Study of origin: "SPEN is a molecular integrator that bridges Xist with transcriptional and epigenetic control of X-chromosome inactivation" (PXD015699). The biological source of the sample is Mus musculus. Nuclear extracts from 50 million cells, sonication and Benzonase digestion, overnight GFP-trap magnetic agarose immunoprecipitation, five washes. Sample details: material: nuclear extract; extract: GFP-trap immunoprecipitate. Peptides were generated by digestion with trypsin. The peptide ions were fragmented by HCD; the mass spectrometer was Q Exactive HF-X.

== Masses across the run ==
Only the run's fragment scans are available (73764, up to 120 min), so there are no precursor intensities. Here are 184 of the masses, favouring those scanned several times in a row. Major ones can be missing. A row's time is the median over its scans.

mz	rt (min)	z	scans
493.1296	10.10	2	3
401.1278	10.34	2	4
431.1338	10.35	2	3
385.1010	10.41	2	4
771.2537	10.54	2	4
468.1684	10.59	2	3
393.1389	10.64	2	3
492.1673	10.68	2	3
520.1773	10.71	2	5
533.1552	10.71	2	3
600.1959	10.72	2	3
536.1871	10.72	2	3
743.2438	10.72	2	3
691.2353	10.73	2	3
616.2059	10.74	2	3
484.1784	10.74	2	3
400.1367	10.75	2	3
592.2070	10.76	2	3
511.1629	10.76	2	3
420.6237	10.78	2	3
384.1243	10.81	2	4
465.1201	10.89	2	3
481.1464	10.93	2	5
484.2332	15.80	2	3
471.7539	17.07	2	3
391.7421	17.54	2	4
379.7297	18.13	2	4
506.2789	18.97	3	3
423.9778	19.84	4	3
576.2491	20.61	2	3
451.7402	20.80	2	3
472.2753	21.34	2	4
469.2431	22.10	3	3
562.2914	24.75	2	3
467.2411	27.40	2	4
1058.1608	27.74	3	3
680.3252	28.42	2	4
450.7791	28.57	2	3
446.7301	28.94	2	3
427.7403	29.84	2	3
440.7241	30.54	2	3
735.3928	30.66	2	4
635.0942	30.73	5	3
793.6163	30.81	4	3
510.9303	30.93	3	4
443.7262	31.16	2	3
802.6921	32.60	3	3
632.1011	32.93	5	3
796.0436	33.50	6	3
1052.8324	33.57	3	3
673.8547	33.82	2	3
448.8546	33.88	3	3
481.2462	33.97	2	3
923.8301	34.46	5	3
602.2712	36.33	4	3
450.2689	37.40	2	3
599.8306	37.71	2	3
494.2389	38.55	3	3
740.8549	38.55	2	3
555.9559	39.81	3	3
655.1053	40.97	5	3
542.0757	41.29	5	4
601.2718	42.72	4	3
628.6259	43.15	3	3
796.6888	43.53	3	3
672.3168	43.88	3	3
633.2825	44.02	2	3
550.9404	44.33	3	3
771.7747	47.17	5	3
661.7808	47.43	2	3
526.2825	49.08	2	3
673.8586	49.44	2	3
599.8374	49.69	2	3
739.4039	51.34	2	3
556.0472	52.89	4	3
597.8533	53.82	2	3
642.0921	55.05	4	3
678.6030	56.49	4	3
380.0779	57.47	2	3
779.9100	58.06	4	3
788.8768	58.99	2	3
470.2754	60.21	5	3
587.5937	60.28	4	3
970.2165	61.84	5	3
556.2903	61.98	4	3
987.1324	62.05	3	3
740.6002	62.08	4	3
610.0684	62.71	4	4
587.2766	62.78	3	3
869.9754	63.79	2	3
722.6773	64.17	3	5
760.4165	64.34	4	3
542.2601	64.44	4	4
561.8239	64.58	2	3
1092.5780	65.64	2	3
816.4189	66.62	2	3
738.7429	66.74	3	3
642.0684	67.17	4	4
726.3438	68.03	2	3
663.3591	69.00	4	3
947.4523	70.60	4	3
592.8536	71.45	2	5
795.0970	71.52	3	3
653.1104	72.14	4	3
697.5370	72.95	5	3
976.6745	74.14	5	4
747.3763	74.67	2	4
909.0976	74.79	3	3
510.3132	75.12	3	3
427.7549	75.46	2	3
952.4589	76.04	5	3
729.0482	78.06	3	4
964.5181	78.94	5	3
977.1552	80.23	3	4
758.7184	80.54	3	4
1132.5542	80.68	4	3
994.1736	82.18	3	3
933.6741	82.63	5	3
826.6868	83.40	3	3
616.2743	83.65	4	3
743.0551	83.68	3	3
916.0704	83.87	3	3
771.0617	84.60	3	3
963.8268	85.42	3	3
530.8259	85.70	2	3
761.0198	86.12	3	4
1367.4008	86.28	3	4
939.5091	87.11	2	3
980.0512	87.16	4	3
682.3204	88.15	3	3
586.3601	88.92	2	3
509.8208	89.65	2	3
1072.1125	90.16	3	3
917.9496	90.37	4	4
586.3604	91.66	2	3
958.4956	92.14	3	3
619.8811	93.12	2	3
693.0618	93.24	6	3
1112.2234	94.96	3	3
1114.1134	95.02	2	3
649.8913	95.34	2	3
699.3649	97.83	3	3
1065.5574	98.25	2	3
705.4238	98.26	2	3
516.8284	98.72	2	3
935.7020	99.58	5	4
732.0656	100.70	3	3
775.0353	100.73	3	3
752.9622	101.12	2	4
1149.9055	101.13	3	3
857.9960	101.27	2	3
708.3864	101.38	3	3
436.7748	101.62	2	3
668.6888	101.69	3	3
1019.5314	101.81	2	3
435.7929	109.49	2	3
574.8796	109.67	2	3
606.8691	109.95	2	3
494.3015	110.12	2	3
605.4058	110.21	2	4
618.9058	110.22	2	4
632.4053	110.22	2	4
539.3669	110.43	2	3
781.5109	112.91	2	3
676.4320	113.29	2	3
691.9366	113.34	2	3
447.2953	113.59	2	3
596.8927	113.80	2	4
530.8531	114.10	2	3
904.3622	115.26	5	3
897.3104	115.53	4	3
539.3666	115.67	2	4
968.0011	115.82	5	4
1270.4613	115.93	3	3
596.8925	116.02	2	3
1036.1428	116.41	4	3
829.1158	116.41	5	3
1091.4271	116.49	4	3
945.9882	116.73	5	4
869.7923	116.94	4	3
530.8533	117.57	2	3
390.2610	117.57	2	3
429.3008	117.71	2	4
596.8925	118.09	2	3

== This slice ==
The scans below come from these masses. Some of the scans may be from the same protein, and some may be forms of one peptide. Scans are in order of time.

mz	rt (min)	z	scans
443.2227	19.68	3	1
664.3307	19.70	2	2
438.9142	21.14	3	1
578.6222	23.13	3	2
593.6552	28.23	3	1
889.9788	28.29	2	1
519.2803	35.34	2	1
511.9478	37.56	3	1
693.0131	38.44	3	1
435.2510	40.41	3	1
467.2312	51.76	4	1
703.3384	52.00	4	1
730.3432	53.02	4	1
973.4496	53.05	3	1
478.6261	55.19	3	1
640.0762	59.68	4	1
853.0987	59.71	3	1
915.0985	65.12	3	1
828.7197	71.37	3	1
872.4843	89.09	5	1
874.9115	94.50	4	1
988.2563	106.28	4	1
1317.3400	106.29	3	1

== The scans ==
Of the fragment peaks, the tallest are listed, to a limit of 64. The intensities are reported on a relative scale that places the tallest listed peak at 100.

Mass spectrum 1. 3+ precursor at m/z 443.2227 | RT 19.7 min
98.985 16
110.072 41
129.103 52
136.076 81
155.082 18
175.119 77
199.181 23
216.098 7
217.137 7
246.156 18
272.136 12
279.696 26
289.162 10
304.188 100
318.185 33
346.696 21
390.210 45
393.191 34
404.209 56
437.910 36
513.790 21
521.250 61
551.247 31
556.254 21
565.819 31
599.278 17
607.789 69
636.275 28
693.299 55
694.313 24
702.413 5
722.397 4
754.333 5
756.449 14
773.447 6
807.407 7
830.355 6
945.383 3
Ions assigned:
175.119  y1
607.789  y10^2
521.250  y4
404.209  b7^2
693.299  y6
390.210  y3
110.072  Imm-H
318.185  b5^2
551.247  y9^2
636.275  y5
199.181  a2
346.696  b6^2
599.278  y10-17^2
272.136  y2-17
289.162  y2
216.098  internal TN
807.407  b7
830.355  y7
945.383  y8
Match: IIRDHGDMTNR (0.99)
Source protein: Pre-mRNA-processing-splicing factor 8 (Prpf8, Q99PV0)

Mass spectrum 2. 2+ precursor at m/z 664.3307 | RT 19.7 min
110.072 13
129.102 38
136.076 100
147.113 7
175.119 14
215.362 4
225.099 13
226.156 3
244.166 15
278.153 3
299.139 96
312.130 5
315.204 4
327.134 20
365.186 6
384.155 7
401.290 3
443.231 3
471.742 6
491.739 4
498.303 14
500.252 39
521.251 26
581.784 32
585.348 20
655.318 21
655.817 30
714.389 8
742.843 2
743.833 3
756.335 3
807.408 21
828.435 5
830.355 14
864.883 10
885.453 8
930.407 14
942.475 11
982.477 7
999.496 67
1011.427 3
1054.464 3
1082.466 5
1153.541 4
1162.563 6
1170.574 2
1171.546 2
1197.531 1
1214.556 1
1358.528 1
Same neutral mass as scan 1, in a different charge state and at about the same time. The peaks in common include scan 1's b7, y1, y4 and y7.
Ions assigned:
655.817  parent-17^2
521.251  y4
807.408  b7
655.318  parent-18^2
498.303  b4
830.355  y7
175.119  y1
110.072  Imm-H
1153.541  b10
1197.531  y10-17
1214.556  y10
Match: IIRDHGDMTNR (0.90)
Source protein: Pre-mRNA-processing-splicing factor 8 (Prpf8, Q99PV0)

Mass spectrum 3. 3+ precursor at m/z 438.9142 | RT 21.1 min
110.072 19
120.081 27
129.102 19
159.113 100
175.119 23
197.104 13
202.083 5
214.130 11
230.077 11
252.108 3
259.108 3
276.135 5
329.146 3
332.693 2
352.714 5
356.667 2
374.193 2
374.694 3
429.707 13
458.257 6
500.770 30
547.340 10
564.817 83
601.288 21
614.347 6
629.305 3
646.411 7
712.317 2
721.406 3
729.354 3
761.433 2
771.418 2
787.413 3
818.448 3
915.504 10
Ions assigned:
159.113  a2
564.817  y10^2
129.102  y1-18
214.130  internal GR
915.504  y8
614.347  y11^2
458.257  y8^2
818.448  y7
721.406  y6
332.693  y5^2
Match: SVGRPPGPYTRK (0.99)
Source protein: Metal-response element-binding transcription factor 2 (Mtf2, Q02395)
Looks chimeric with: NDVMIRK [z=2] - b2 230.077, b3 329.146, y4 547.340, y5 646.411, y6 761.433

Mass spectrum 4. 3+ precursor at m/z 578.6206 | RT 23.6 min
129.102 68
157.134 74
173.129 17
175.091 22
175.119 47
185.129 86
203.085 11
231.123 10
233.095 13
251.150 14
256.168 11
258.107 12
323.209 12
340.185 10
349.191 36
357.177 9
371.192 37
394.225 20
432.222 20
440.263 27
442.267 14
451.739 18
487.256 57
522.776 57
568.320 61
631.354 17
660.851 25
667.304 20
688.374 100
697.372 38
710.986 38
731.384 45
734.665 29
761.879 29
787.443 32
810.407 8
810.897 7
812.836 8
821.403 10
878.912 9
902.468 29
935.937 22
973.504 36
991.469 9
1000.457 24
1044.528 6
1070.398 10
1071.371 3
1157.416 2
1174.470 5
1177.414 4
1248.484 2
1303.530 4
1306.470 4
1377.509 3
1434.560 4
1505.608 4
Ions assigned: none
Match: unidentified

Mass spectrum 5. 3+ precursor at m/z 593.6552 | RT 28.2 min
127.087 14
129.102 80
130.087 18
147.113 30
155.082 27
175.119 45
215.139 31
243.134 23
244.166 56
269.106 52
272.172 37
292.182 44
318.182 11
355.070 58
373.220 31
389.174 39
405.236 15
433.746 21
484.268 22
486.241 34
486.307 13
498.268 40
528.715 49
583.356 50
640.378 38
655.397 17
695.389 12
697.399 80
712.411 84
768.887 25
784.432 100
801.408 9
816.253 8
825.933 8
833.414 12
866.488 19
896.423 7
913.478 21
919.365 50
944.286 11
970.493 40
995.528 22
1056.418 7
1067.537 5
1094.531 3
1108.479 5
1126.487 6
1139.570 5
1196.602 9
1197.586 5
Ions assigned:
784.432  y8
712.411  b7
697.399  y7
583.356  y5
175.119  y1
292.182  y5^2
498.268  b10^2
970.493  y10
640.378  y6
272.172  y2
215.139  internal LT
373.220  y3
155.082  internal GP
995.528  b10
913.478  y9
433.746  b9^2
866.488  b9
405.236  b8^2
127.087  internal GP-28
486.307  y4
695.389  b7-17
1196.602  b13
825.933  y17^2
Match: KVRGDVGPGESGGPLTPR (0.99)
Source protein: ETS domain-containing transcription factor ERF (Erf, P70459)

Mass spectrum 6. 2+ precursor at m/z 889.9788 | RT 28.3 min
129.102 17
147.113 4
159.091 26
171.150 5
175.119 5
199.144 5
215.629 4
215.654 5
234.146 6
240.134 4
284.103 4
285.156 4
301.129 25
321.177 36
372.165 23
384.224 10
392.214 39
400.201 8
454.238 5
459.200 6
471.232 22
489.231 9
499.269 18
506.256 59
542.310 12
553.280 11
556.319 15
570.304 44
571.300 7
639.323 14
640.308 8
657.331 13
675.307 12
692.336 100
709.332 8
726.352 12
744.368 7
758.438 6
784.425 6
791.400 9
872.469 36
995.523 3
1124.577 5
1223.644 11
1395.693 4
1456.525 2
Same neutral mass as scan 5, at another charge and at about the same time. Shared peaks include that scan's b10, y1 and y8.
Ions assigned:
570.304  b12^2
556.319  b5
1223.644  y13
784.425  y8
175.119  y1
1124.577  y12
1395.693  y15
995.523  b10
Match: KVRGDVGPGESGGPLTPR (0.90)
Source protein: ETS domain-containing transcription factor ERF (Erf, P70459)

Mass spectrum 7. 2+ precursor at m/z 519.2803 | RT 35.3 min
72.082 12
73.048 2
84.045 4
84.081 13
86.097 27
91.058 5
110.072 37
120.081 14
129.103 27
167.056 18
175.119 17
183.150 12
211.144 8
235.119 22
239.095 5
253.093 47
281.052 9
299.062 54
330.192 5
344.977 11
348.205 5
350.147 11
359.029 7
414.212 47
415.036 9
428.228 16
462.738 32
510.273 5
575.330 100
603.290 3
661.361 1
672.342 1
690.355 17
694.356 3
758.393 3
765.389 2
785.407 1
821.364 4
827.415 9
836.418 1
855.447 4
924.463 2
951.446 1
Ions assigned:
575.330  y5
253.093  internal HD
414.212  y7^2
110.072  Imm-H
462.738  y8^2
86.097  Imm-L/I
235.119  internal PH
690.355  y6
175.119  y1
120.081  Imm-F
72.082  Imm-V
183.150  a2
350.147  internal PHD
827.415  y7
211.144  b2
510.273  parent-18^2
348.205  b3
330.192  b3-18
603.290  internal PHDPGV
924.463  y8
672.342  y6-18
Match: LPHDPGVFR (0.99)
Source protein: ETS domain-containing transcription factor ERF (Erf, P70459)

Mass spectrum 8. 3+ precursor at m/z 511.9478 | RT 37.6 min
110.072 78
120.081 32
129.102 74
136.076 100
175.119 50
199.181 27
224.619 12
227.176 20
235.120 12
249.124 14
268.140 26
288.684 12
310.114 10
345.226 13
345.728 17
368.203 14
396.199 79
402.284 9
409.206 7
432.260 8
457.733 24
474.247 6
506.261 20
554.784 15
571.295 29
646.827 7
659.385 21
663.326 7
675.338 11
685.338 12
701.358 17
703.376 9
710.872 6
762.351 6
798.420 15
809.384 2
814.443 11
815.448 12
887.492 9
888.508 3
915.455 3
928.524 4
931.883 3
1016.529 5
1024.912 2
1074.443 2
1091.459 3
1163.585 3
Ions assigned:
175.119  y1
120.081  Imm-F
659.385  y6
887.492  y8
402.284  y3
646.827  y11^2
710.872  y12^2
1016.529  y9
1163.585  y10
Match: IKEFEDIDAAKVR (0.99)
Source protein: Transcription initiation factor TFIID subunit 3 (Taf3, Q5HZG4)

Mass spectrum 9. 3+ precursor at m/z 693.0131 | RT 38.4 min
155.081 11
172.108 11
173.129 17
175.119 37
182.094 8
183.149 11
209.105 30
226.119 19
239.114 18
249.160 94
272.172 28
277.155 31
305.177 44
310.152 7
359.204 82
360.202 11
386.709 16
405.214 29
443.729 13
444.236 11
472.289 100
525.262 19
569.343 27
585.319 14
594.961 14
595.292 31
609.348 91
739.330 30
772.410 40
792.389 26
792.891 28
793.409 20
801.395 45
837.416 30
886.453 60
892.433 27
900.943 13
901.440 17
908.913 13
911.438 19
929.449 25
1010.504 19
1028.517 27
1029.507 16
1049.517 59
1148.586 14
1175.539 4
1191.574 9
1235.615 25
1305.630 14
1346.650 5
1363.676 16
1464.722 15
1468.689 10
Ions assigned:
472.289  y4
249.160  a2
609.348  y5
359.204  y3
886.453  y7
1049.517  y8
801.395  y13^2
305.177  y5^2
772.410  y6
175.119  y1
277.155  b2
209.105  internal AH
405.214  b3
792.891  y13-18^2 iso1
272.172  y2
892.433  y15-17^2
1028.517  b9
792.389  y13-18^2
1235.615  y10
929.449  b8
525.262  y8^2
1010.504  b9-18
911.438  b8-18
239.114  internal HT
901.440  y15^2 iso1
1363.676  y11
386.709  y6^2
1464.722  y12
1148.586  y9
1305.630  b11
443.729  y7^2
900.943  y15^2
1468.689  b12
1191.574  b10
310.152  internal AHT
1346.650  y11-17
Match: YLQAHTQSVYNYHLSPR (0.99)
Source protein: ETS domain-containing transcription factor ERF (Erf, P70459)

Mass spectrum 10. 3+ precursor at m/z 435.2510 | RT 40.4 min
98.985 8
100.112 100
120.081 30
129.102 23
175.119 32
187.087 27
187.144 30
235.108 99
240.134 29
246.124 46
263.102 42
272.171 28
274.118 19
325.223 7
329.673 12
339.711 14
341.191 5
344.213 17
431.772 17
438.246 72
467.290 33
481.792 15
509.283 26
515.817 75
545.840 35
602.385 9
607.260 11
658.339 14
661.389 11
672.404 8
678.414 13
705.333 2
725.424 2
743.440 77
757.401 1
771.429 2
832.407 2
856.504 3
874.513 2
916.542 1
Ions assigned:
515.817  y9^2
246.124  a2
467.290  y8^2
175.119  y1
240.134  internal PAA
274.118  b2
344.213  y9^3
431.772  y7^2
339.711  y5^2
678.414  y5
661.389  y5-17
916.542  y8-17
Match: SWPAAIPHLRR (0.99)
Source protein: Metal-response element-binding transcription factor 2 (Mtf2, Q02395)

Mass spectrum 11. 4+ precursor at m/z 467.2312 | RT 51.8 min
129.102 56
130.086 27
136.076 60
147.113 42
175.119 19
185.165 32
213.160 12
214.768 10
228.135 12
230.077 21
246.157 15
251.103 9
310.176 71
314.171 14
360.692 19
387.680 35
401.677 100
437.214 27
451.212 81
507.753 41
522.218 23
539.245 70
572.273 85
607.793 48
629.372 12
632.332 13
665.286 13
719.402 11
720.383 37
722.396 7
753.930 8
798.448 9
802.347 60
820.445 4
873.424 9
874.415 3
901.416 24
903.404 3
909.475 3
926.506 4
Ions assigned:
401.677  b6^2
572.273  b9^2
451.212  b7^2
310.176  y2
539.245  y4
802.347  b6
136.076  Imm-Y
129.102  y1-18
607.793  b10^2
147.113  y1
507.753  b8^2
185.165  internal VL-28
130.086  y1-17
901.416  b7
522.218  y4-17
230.077  internal ND
314.171  internal LEA
665.286  b5
228.135  internal LN
213.160  internal VL
873.424  a7
Match: SERYEHVLEALNDYK (0.99)
Source protein: Metal-response element-binding transcription factor 2 (Mtf2, Q02395)

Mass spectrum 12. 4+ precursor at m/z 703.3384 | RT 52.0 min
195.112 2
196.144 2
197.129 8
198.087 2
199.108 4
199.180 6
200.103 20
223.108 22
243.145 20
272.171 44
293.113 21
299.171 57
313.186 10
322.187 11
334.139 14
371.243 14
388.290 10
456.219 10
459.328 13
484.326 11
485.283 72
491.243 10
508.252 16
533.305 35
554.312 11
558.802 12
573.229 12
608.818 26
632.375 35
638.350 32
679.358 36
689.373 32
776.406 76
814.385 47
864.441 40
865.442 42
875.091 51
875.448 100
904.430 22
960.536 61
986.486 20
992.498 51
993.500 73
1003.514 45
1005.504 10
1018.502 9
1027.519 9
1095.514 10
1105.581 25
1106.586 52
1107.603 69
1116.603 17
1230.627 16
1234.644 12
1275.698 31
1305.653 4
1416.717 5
Ions assigned:
875.448  y7
1003.514  y8
533.305  y4
632.375  y5
904.430  b15^2
986.486  y8-17
1116.603  y9
1230.627  y10
334.139  b3-18
558.802  y9^2
1018.502  y17-18^2
1027.519  y17^2
1416.717  y11
Match: TSYEEFTHKDGVWNLQNEVTKER (0.90)
Source protein: Pre-mRNA-processing-splicing factor 8 (Prpf8, Q99PV0)

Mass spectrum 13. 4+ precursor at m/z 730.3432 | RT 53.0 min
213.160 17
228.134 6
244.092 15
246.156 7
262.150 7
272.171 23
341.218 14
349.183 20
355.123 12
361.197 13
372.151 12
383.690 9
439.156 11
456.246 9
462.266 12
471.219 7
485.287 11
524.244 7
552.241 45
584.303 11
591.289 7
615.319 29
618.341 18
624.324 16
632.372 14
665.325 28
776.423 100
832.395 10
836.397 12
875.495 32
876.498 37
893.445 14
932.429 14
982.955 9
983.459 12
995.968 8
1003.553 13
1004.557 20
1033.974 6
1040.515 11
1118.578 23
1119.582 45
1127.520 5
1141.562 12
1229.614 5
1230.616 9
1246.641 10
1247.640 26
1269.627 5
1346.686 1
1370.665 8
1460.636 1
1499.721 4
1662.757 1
Ions assigned:
552.241  b5
665.325  b6
932.429  y15^2
893.445  y7
361.197  y2
1141.562  y9
983.459  y16^2 iso1
439.156  b4
1040.515  y8
383.690  b7^2
982.955  y16^2
1370.665  y11
591.289  y4
524.244  a5
1127.520  y19^2
1269.627  y10
1499.721  y12
Match: HGDEIITSTTSNYETQTFSSKTEWR (0.99)
Source protein: Pre-mRNA-processing-splicing factor 8 (Prpf8, Q99PV0)
Looks chimeric with: LVQDQVGSGLLSSR [z=2] - b2 213.160, y2 262.150, b3 341.218, y3 349.183, b4 456.246, y4 462.266, b5 584.303, y6 632.372, y8 776.423, y9 875.495, y10 1003.553, y11 1118.578, y12 1246.641

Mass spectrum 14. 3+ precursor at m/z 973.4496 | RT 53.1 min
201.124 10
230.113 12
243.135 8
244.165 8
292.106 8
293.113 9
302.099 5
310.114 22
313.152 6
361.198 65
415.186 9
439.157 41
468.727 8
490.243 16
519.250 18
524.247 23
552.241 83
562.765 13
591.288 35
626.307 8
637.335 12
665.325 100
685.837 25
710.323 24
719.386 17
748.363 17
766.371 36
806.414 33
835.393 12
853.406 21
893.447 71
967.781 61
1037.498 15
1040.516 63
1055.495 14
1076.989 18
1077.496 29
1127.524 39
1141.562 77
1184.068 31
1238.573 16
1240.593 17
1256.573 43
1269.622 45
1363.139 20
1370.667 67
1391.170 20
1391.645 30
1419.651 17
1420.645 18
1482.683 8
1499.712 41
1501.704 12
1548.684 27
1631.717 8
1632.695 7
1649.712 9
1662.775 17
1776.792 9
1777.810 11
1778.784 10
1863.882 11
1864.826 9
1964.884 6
Same neutral mass as scan 13, at another charge and at about the same time. The peaks in common include scan 13's y4, y7, y8, y9, y10, y11, y12 and y19^2.
Ions assigned:
665.325  b6
552.241  b5
1141.562  y9
893.447  y7
1370.667  y11
361.198  y2
1040.516  y8
967.781  parent-17^3
1269.622  y10
1256.573  b12
439.157  b4
1499.712  y12
1127.524  y19^2
766.371  b7
591.288  y4
806.414  y6
1184.068  y20^2
1077.496  y18^2 iso1
1548.684  b14
685.837  y11^2
710.323  b13^2
524.247  a5
310.114  b3
853.406  b8
1076.989  y18^2
519.250  b10-18^2
1662.775  y13
719.386  y5
748.363  b7-18
1240.593  y21^2
1238.573  b12-18
490.243  y3
1037.498  b10-18
1055.495  b10
562.765  b11-18^2
835.393  b8-18
230.113  internal TQ
293.113  internal YE
1482.683  y12-17
1631.717  b15-18
292.106  b3-18
468.727  b9-18^2
243.135  internal EI
626.307  y10-18^2
1632.695  b15-17
1964.884  y16
302.099  internal GDE
Match: HGDEIITSTTSNYETQTFSSKTEWR (0.99)
Source protein: Pre-mRNA-processing-splicing factor 8 (Prpf8, Q99PV0)

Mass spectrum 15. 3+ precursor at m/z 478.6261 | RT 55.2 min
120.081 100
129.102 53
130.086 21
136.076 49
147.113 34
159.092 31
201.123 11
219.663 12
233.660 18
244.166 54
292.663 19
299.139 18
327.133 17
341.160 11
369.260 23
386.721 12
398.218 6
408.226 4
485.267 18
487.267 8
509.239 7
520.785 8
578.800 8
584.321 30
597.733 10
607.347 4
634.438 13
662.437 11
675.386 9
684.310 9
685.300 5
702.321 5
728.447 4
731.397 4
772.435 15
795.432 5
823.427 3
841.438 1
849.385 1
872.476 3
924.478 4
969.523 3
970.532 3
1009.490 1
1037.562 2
Ions assigned:
120.081  Imm-F
129.102  y1-18
147.113  y1
369.260  b3
130.086  y1-17
233.660  b4^2
772.435  y7
634.438  a6
386.721  y7^2
662.437  b6
675.386  y6
408.226  internal VPPN
Match: IRVPPVPPNVAFK (0.90)
Source protein: Metal-response element-binding transcription factor 2 (Mtf2, Q02395)
Looks chimeric with: KWDNGTFPGWPK [z=3] - y2 244.166, y4 487.267, y5 584.321, b6 702.321, b7 849.385

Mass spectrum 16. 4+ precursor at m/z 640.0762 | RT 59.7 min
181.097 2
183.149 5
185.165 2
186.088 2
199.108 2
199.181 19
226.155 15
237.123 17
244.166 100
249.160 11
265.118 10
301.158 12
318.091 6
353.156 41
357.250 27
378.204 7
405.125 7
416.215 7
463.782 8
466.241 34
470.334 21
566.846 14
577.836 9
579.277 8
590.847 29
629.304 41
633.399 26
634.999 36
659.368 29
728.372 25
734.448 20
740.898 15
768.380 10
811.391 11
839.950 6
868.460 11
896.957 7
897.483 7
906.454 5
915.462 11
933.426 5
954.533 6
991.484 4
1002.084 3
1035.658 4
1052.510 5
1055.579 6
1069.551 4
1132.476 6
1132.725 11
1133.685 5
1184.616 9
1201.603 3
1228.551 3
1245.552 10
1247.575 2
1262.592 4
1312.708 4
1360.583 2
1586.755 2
Ions assigned:
244.166  y2
629.304  b5
353.156  b3
466.241  b4
357.250  y3
633.399  y5
728.372  b6
470.334  y4
734.448  y6
237.123  internal YT-28
226.155  y2-18
915.462  y16^2
265.118  internal YT
1184.616  y10
405.125  internal SSDD
378.204  internal TYI
416.215  internal KETG
318.091  internal SDD
1055.579  y9
954.533  y8
906.454  y16-18^2
1312.708  y11
1228.551  b11-17
Match: TNHIYVSSDDIKETGYTYILPK (0.99)
Source protein: Pre-mRNA-processing-splicing factor 8 (Prpf8, Q99PV0)

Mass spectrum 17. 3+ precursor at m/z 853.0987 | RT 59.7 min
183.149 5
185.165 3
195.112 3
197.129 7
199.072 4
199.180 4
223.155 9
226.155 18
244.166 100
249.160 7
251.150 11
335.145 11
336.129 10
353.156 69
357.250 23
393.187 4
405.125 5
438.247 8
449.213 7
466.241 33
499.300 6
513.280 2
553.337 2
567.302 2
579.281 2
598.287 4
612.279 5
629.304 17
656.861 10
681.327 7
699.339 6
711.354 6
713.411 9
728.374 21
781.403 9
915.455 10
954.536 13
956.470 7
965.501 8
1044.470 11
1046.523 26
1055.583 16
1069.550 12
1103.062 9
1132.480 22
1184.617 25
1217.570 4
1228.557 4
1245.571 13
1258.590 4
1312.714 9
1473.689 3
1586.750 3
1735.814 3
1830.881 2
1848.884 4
The same neutral mass as scan 16, at another charge and at about the same time. Recurring here: scan 16's b6, y2, y3, y8, y9, y10, y11 and y16^2.
Ions assigned:
244.166  y2
353.156  b3
466.241  b4
1046.523  y18^2
1184.617  y10
357.250  y3
1132.480  b10
728.374  b6
226.155  y2-18
629.304  b5
1055.583  y9
954.536  y8
1245.571  b11
1044.470  b18^2
251.150  internal HI
335.145  b3-18
336.129  b3-17
656.861  y11^2
915.455  y16^2
1103.062  y19^2
1312.714  y11
223.155  internal HI-28
713.411  y12^2
781.403  y20^3
438.247  a4
449.213  b4-17
956.470  y17-17^2
711.354  b6-17
612.279  b5-17
405.125  internal SSDD
1228.557  b11-17
199.072  b2-17
1586.750  b14-17
513.280  internal HIYV
Match: TNHIYVSSDDIKETGYTYILPK (0.98)
Source protein: Pre-mRNA-processing-splicing factor 8 (Prpf8, Q99PV0)

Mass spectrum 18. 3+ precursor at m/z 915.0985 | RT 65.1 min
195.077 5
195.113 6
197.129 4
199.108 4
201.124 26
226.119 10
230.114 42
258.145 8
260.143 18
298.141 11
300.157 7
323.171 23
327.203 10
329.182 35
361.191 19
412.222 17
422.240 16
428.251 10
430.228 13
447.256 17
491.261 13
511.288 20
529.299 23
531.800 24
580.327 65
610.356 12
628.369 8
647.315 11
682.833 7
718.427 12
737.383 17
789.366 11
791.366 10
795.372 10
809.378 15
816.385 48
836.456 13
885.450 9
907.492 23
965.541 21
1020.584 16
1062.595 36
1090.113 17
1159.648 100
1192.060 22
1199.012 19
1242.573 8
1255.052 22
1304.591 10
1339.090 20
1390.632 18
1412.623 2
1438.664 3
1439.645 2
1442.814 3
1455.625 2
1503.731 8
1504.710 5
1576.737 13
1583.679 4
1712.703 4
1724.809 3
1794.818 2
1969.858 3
Ions assigned:
816.385  y8
1192.060  y22^2
361.191  b3
260.143  b2
1576.737  y14
1242.573  y23^2
682.833  y12^2
Match: MKTPADTGFAFPDWAYKPESSPGSR (0.90)
Source protein: ETS domain-containing transcription factor ERF (Erf, P70459)

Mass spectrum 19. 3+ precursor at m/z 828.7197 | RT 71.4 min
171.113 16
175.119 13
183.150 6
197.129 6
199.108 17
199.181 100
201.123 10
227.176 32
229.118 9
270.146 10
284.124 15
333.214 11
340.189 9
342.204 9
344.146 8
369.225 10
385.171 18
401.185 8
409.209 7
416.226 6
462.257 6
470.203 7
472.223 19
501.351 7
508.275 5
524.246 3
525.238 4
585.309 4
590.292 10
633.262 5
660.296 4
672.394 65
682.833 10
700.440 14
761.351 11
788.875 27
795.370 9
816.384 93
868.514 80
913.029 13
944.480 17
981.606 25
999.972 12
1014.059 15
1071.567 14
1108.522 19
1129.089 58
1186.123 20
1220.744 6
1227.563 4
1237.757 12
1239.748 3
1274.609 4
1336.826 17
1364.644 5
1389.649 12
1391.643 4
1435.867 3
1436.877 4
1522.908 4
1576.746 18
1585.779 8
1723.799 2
Compared with scan 18, the neutral mass is about 259.14 Da lighter. The peaks in common include that scan's y8, y12^2 and y14.
Ions assigned:
816.384  y8
788.875  y14^2
1576.746  y14
385.171  b4
944.480  y9
199.108  b2
171.113  a2
284.124  internal PAD
175.119  y1
999.972  y18^2
761.351  b8
682.833  y12^2
270.146  b3
590.292  y6
470.203  internal PDWA
416.226  y4
1364.644  y12
525.238  b6-18
1723.799  y15
Match: TPADTGFAFPDWAYKPESSPGSR (0.99)
Source protein: ETS domain-containing transcription factor ERF (Erf, P70459)
Looks chimeric with: ILDDSDSNTSVVQKLPVPLESVK [z=3] - b2 227.176, y3 333.214, b3 342.204, y4 462.257, y6 672.394, y8 868.514, y9 981.606, y11 1237.757, y12 1336.826

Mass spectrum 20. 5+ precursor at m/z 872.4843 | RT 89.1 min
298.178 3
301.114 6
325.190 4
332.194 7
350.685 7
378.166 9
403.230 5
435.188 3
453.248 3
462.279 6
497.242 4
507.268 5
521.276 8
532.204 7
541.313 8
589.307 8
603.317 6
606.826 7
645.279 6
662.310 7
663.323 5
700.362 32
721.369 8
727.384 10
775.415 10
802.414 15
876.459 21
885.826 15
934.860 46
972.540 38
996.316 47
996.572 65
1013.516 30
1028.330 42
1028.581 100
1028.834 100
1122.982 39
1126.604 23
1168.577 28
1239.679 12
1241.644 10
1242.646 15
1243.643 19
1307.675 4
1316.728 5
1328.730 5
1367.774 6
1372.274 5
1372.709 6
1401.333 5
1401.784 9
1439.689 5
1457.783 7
Ions assigned:
1122.982  y30^3
1013.516  y9
1126.604  y10
876.459  y8
1239.679  y11
775.415  y7
378.166  b3
589.307  y5
332.194  y3
662.310  b6
532.204  b5-17
301.114  internal EGN
1367.774  y12
645.279  b6-17
403.230  y4
507.268  y9^2
325.190  internal PIN
453.248  internal PINGA
435.188  b4
Match: TFEGNLTTKPINGAIFIFNPRTGQLFLKIIHTSVWAGQK (0.90)
Source protein: Pre-mRNA-processing-splicing factor 8 (Prpf8, Q99PV0)

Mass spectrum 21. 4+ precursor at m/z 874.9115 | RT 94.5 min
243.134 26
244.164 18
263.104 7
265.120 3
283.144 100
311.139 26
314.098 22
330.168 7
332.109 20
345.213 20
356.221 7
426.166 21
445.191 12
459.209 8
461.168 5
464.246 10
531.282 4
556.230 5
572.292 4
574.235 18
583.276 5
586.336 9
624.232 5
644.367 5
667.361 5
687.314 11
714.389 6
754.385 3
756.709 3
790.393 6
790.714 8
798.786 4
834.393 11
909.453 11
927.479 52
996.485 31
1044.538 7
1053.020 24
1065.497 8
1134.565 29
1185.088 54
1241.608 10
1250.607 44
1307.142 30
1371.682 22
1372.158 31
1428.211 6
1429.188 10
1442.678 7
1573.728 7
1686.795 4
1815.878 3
Ions assigned:
283.144  a2
1185.088  y20^2
927.479  y9
1250.607  y21^2
996.485  y17^2
1307.142  y22^2
1134.565  y19^2
243.134  internal EL
311.139  b2
1053.020  y18^2
1371.682  y23^2
314.098  internal DSE-18
426.166  b3
332.109  internal DSE
345.213  y3
244.164  y2
445.191  internal DSEL
909.453  y9-18
464.246  y9^2
1241.608  y21-18^2
459.209  internal SELE
356.221  internal LEL
263.104  internal FD
330.168  internal SEL
1428.211  y24^2
790.393  y20^3
644.367  y6
667.361  y12^2
583.276  internal PGELAD
624.232  b5-18
531.282  y5
265.120  internal TY
756.709  y19^3
Match: YFDSELELMTYINENWDRLHPGELADTPK (0.99)
Source protein: Metal-response element-binding transcription factor 2 (Mtf2, Q02395)

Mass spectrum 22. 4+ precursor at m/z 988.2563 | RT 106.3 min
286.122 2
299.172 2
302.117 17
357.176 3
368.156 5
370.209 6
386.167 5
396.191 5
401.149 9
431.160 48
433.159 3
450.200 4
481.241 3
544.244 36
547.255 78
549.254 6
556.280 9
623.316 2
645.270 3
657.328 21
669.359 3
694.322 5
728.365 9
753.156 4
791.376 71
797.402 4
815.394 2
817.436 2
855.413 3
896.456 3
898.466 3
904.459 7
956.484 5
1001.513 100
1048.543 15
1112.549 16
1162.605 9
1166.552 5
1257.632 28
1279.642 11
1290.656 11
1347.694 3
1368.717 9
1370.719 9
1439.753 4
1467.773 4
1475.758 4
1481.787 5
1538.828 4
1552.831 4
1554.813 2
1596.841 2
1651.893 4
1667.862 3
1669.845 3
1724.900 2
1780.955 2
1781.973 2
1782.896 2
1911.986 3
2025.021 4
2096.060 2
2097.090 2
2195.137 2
Ions assigned:
1001.513  y9
547.255  y5
791.376  y7
431.160  b3
544.244  b4
1257.632  y12
657.328  b5
302.117  b2
1112.549  y10-17
1048.543  b18^2
1290.656  b22^2
1279.642  b11
556.280  y10-18^2
1370.719  y13
1162.605  b20^2
728.365  b6
401.149  internal PGMD
904.459  y8
370.209  internal QQL
368.156  internal EQQ-18
694.322  y6
956.484  b16^2
386.167  internal EQQ
1166.552  b10
396.191  y7^2
2025.021  b17
450.200  y4
896.456  b8-18
357.176  internal VEQ
1669.845  b14
898.466  b23^3
645.270  internal PFPGMD
1554.813  b13
2096.060  b18
815.394  b7
2195.137  b19
1782.896  b15
299.172  internal QLG
286.122  internal PGM
Match: [Acetyl]-MQEIIASVDHIKFDLEIAVEQQLGAQPLPFPGMDK (0.99)
Source protein: Cleavage and polyadenylation specificity factor subunit 4 (Cpsf4, Q8BQZ5)

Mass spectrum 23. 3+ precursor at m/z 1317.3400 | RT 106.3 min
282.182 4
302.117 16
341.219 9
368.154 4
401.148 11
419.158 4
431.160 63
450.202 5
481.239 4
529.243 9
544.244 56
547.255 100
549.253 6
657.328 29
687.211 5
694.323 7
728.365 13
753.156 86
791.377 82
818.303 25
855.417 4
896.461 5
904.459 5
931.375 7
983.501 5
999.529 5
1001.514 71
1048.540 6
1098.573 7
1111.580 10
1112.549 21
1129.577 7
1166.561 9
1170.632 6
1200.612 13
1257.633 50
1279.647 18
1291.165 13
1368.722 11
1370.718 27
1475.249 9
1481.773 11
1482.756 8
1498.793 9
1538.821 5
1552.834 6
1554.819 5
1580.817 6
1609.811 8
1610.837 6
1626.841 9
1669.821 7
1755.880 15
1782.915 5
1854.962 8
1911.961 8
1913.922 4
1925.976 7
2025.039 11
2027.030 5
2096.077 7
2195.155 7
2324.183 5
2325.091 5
Same neutral mass as scan 22, at another charge and at about the same time. Recurring here: that scan's y4, y5, y6, y7, y8, y9, y12 and y13.
Ions assigned:
547.255  y5
791.377  y7
1001.514  y9
431.160  b3
544.244  b4
1257.633  y12
657.328  b5
1370.718  y13
1112.549  y10-17
1279.647  b11
302.117  b2
1755.880  y16
728.365  b6
1200.612  y11
2025.039  b17
401.148  internal PGMD
529.243  y5-18
1475.249  b26^2
1166.561  b10
1626.841  y15
1854.962  y17
1609.811  y15-17
1911.961  b16
1129.577  y10
1925.976  y18
1669.821  b14
694.323  y6
2096.077  b18
2195.155  b19
1048.540  b18^2
904.459  y8
2324.183  b20
896.461  b8-18
450.202  y4
1782.915  b15
983.501  y9-18
Match: [Acetyl]-MQEIIASVDHIKFDLEIAVEQQLGAQPLPFPGMDK (0.99)
Source protein: Cleavage and polyadenylation specificity factor subunit 4 (Cpsf4, Q8BQZ5)

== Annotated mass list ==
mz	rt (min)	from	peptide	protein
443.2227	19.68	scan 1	IIRDHGDMTNR	Prpf8
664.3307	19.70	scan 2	IIRDHGDMTNR	Prpf8
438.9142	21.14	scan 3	SVGRPPGPYTRK	Mtf2
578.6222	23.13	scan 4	no label	-
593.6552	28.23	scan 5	KVRGDVGPGESGGPLTPR	Erf
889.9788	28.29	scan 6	KVRGDVGPGESGGPLTPR	Erf
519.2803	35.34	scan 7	LPHDPGVFR	Erf
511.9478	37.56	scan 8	IKEFEDIDAAKVR	Taf3
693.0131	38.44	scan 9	YLQAHTQSVYNYHLSPR	Erf
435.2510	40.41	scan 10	SWPAAIPHLRR	Mtf2
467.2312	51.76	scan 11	SERYEHVLEALNDYK	Mtf2
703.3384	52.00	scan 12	TSYEEFTHKDGVWNLQNEVTKER	Prpf8
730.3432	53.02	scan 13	HGDEIITSTTSNYETQTFSSKTEWR	Prpf8
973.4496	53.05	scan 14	HGDEIITSTTSNYETQTFSSKTEWR	Prpf8
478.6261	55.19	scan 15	IRVPPVPPNVAFK	Mtf2
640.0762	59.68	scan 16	TNHIYVSSDDIKETGYTYILPK	Prpf8
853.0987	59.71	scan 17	TNHIYVSSDDIKETGYTYILPK	Prpf8
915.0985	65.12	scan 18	MKTPADTGFAFPDWAYKPESSPGSR	Erf
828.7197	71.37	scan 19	TPADTGFAFPDWAYKPESSPGSR	Erf
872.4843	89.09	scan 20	TFEGNLTTKPINGAIFIFNPRTGQLFLKIIHTSVWAGQK	Prpf8
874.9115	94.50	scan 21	YFDSELELMTYINENWDRLHPGELADTPK	Mtf2
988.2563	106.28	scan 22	[Acetyl]-MQEIIASVDHIKFDLEIAVEQQLGAQPLPFPGMDK	Cpsf4
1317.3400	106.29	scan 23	[Acetyl]-MQEIIASVDHIKFDLEIAVEQQLGAQPLPFPGMDK	Cpsf4

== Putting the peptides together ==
- Scans 1, 2, 12, 13, 14, 16, 17 and 20: 5 peptides of Pre-mRNA-processing-splicing factor 8 (Prpf8, Q99PV0). These scans cover residues 69-79, 1202-1224, 1793-1831, 2050-2074 and 2087-2108 of its 2335 residues.
- Scans 3, 10, 11, 15 and 21: 5 peptides of Metal-response element-binding transcription factor 2 (Mtf2, Q02395). These scans cover residues 285-328, 348-360, 401-412 and 488-498 of its 593 residues.
- Scans 5, 6, 7, 9, 18 and 19: 5 peptides of ETS domain-containing transcription factor ERF (Erf, P70459). These scans cover residues 1-25, 225-233, 313-329 and 514-531 of its 551 residues.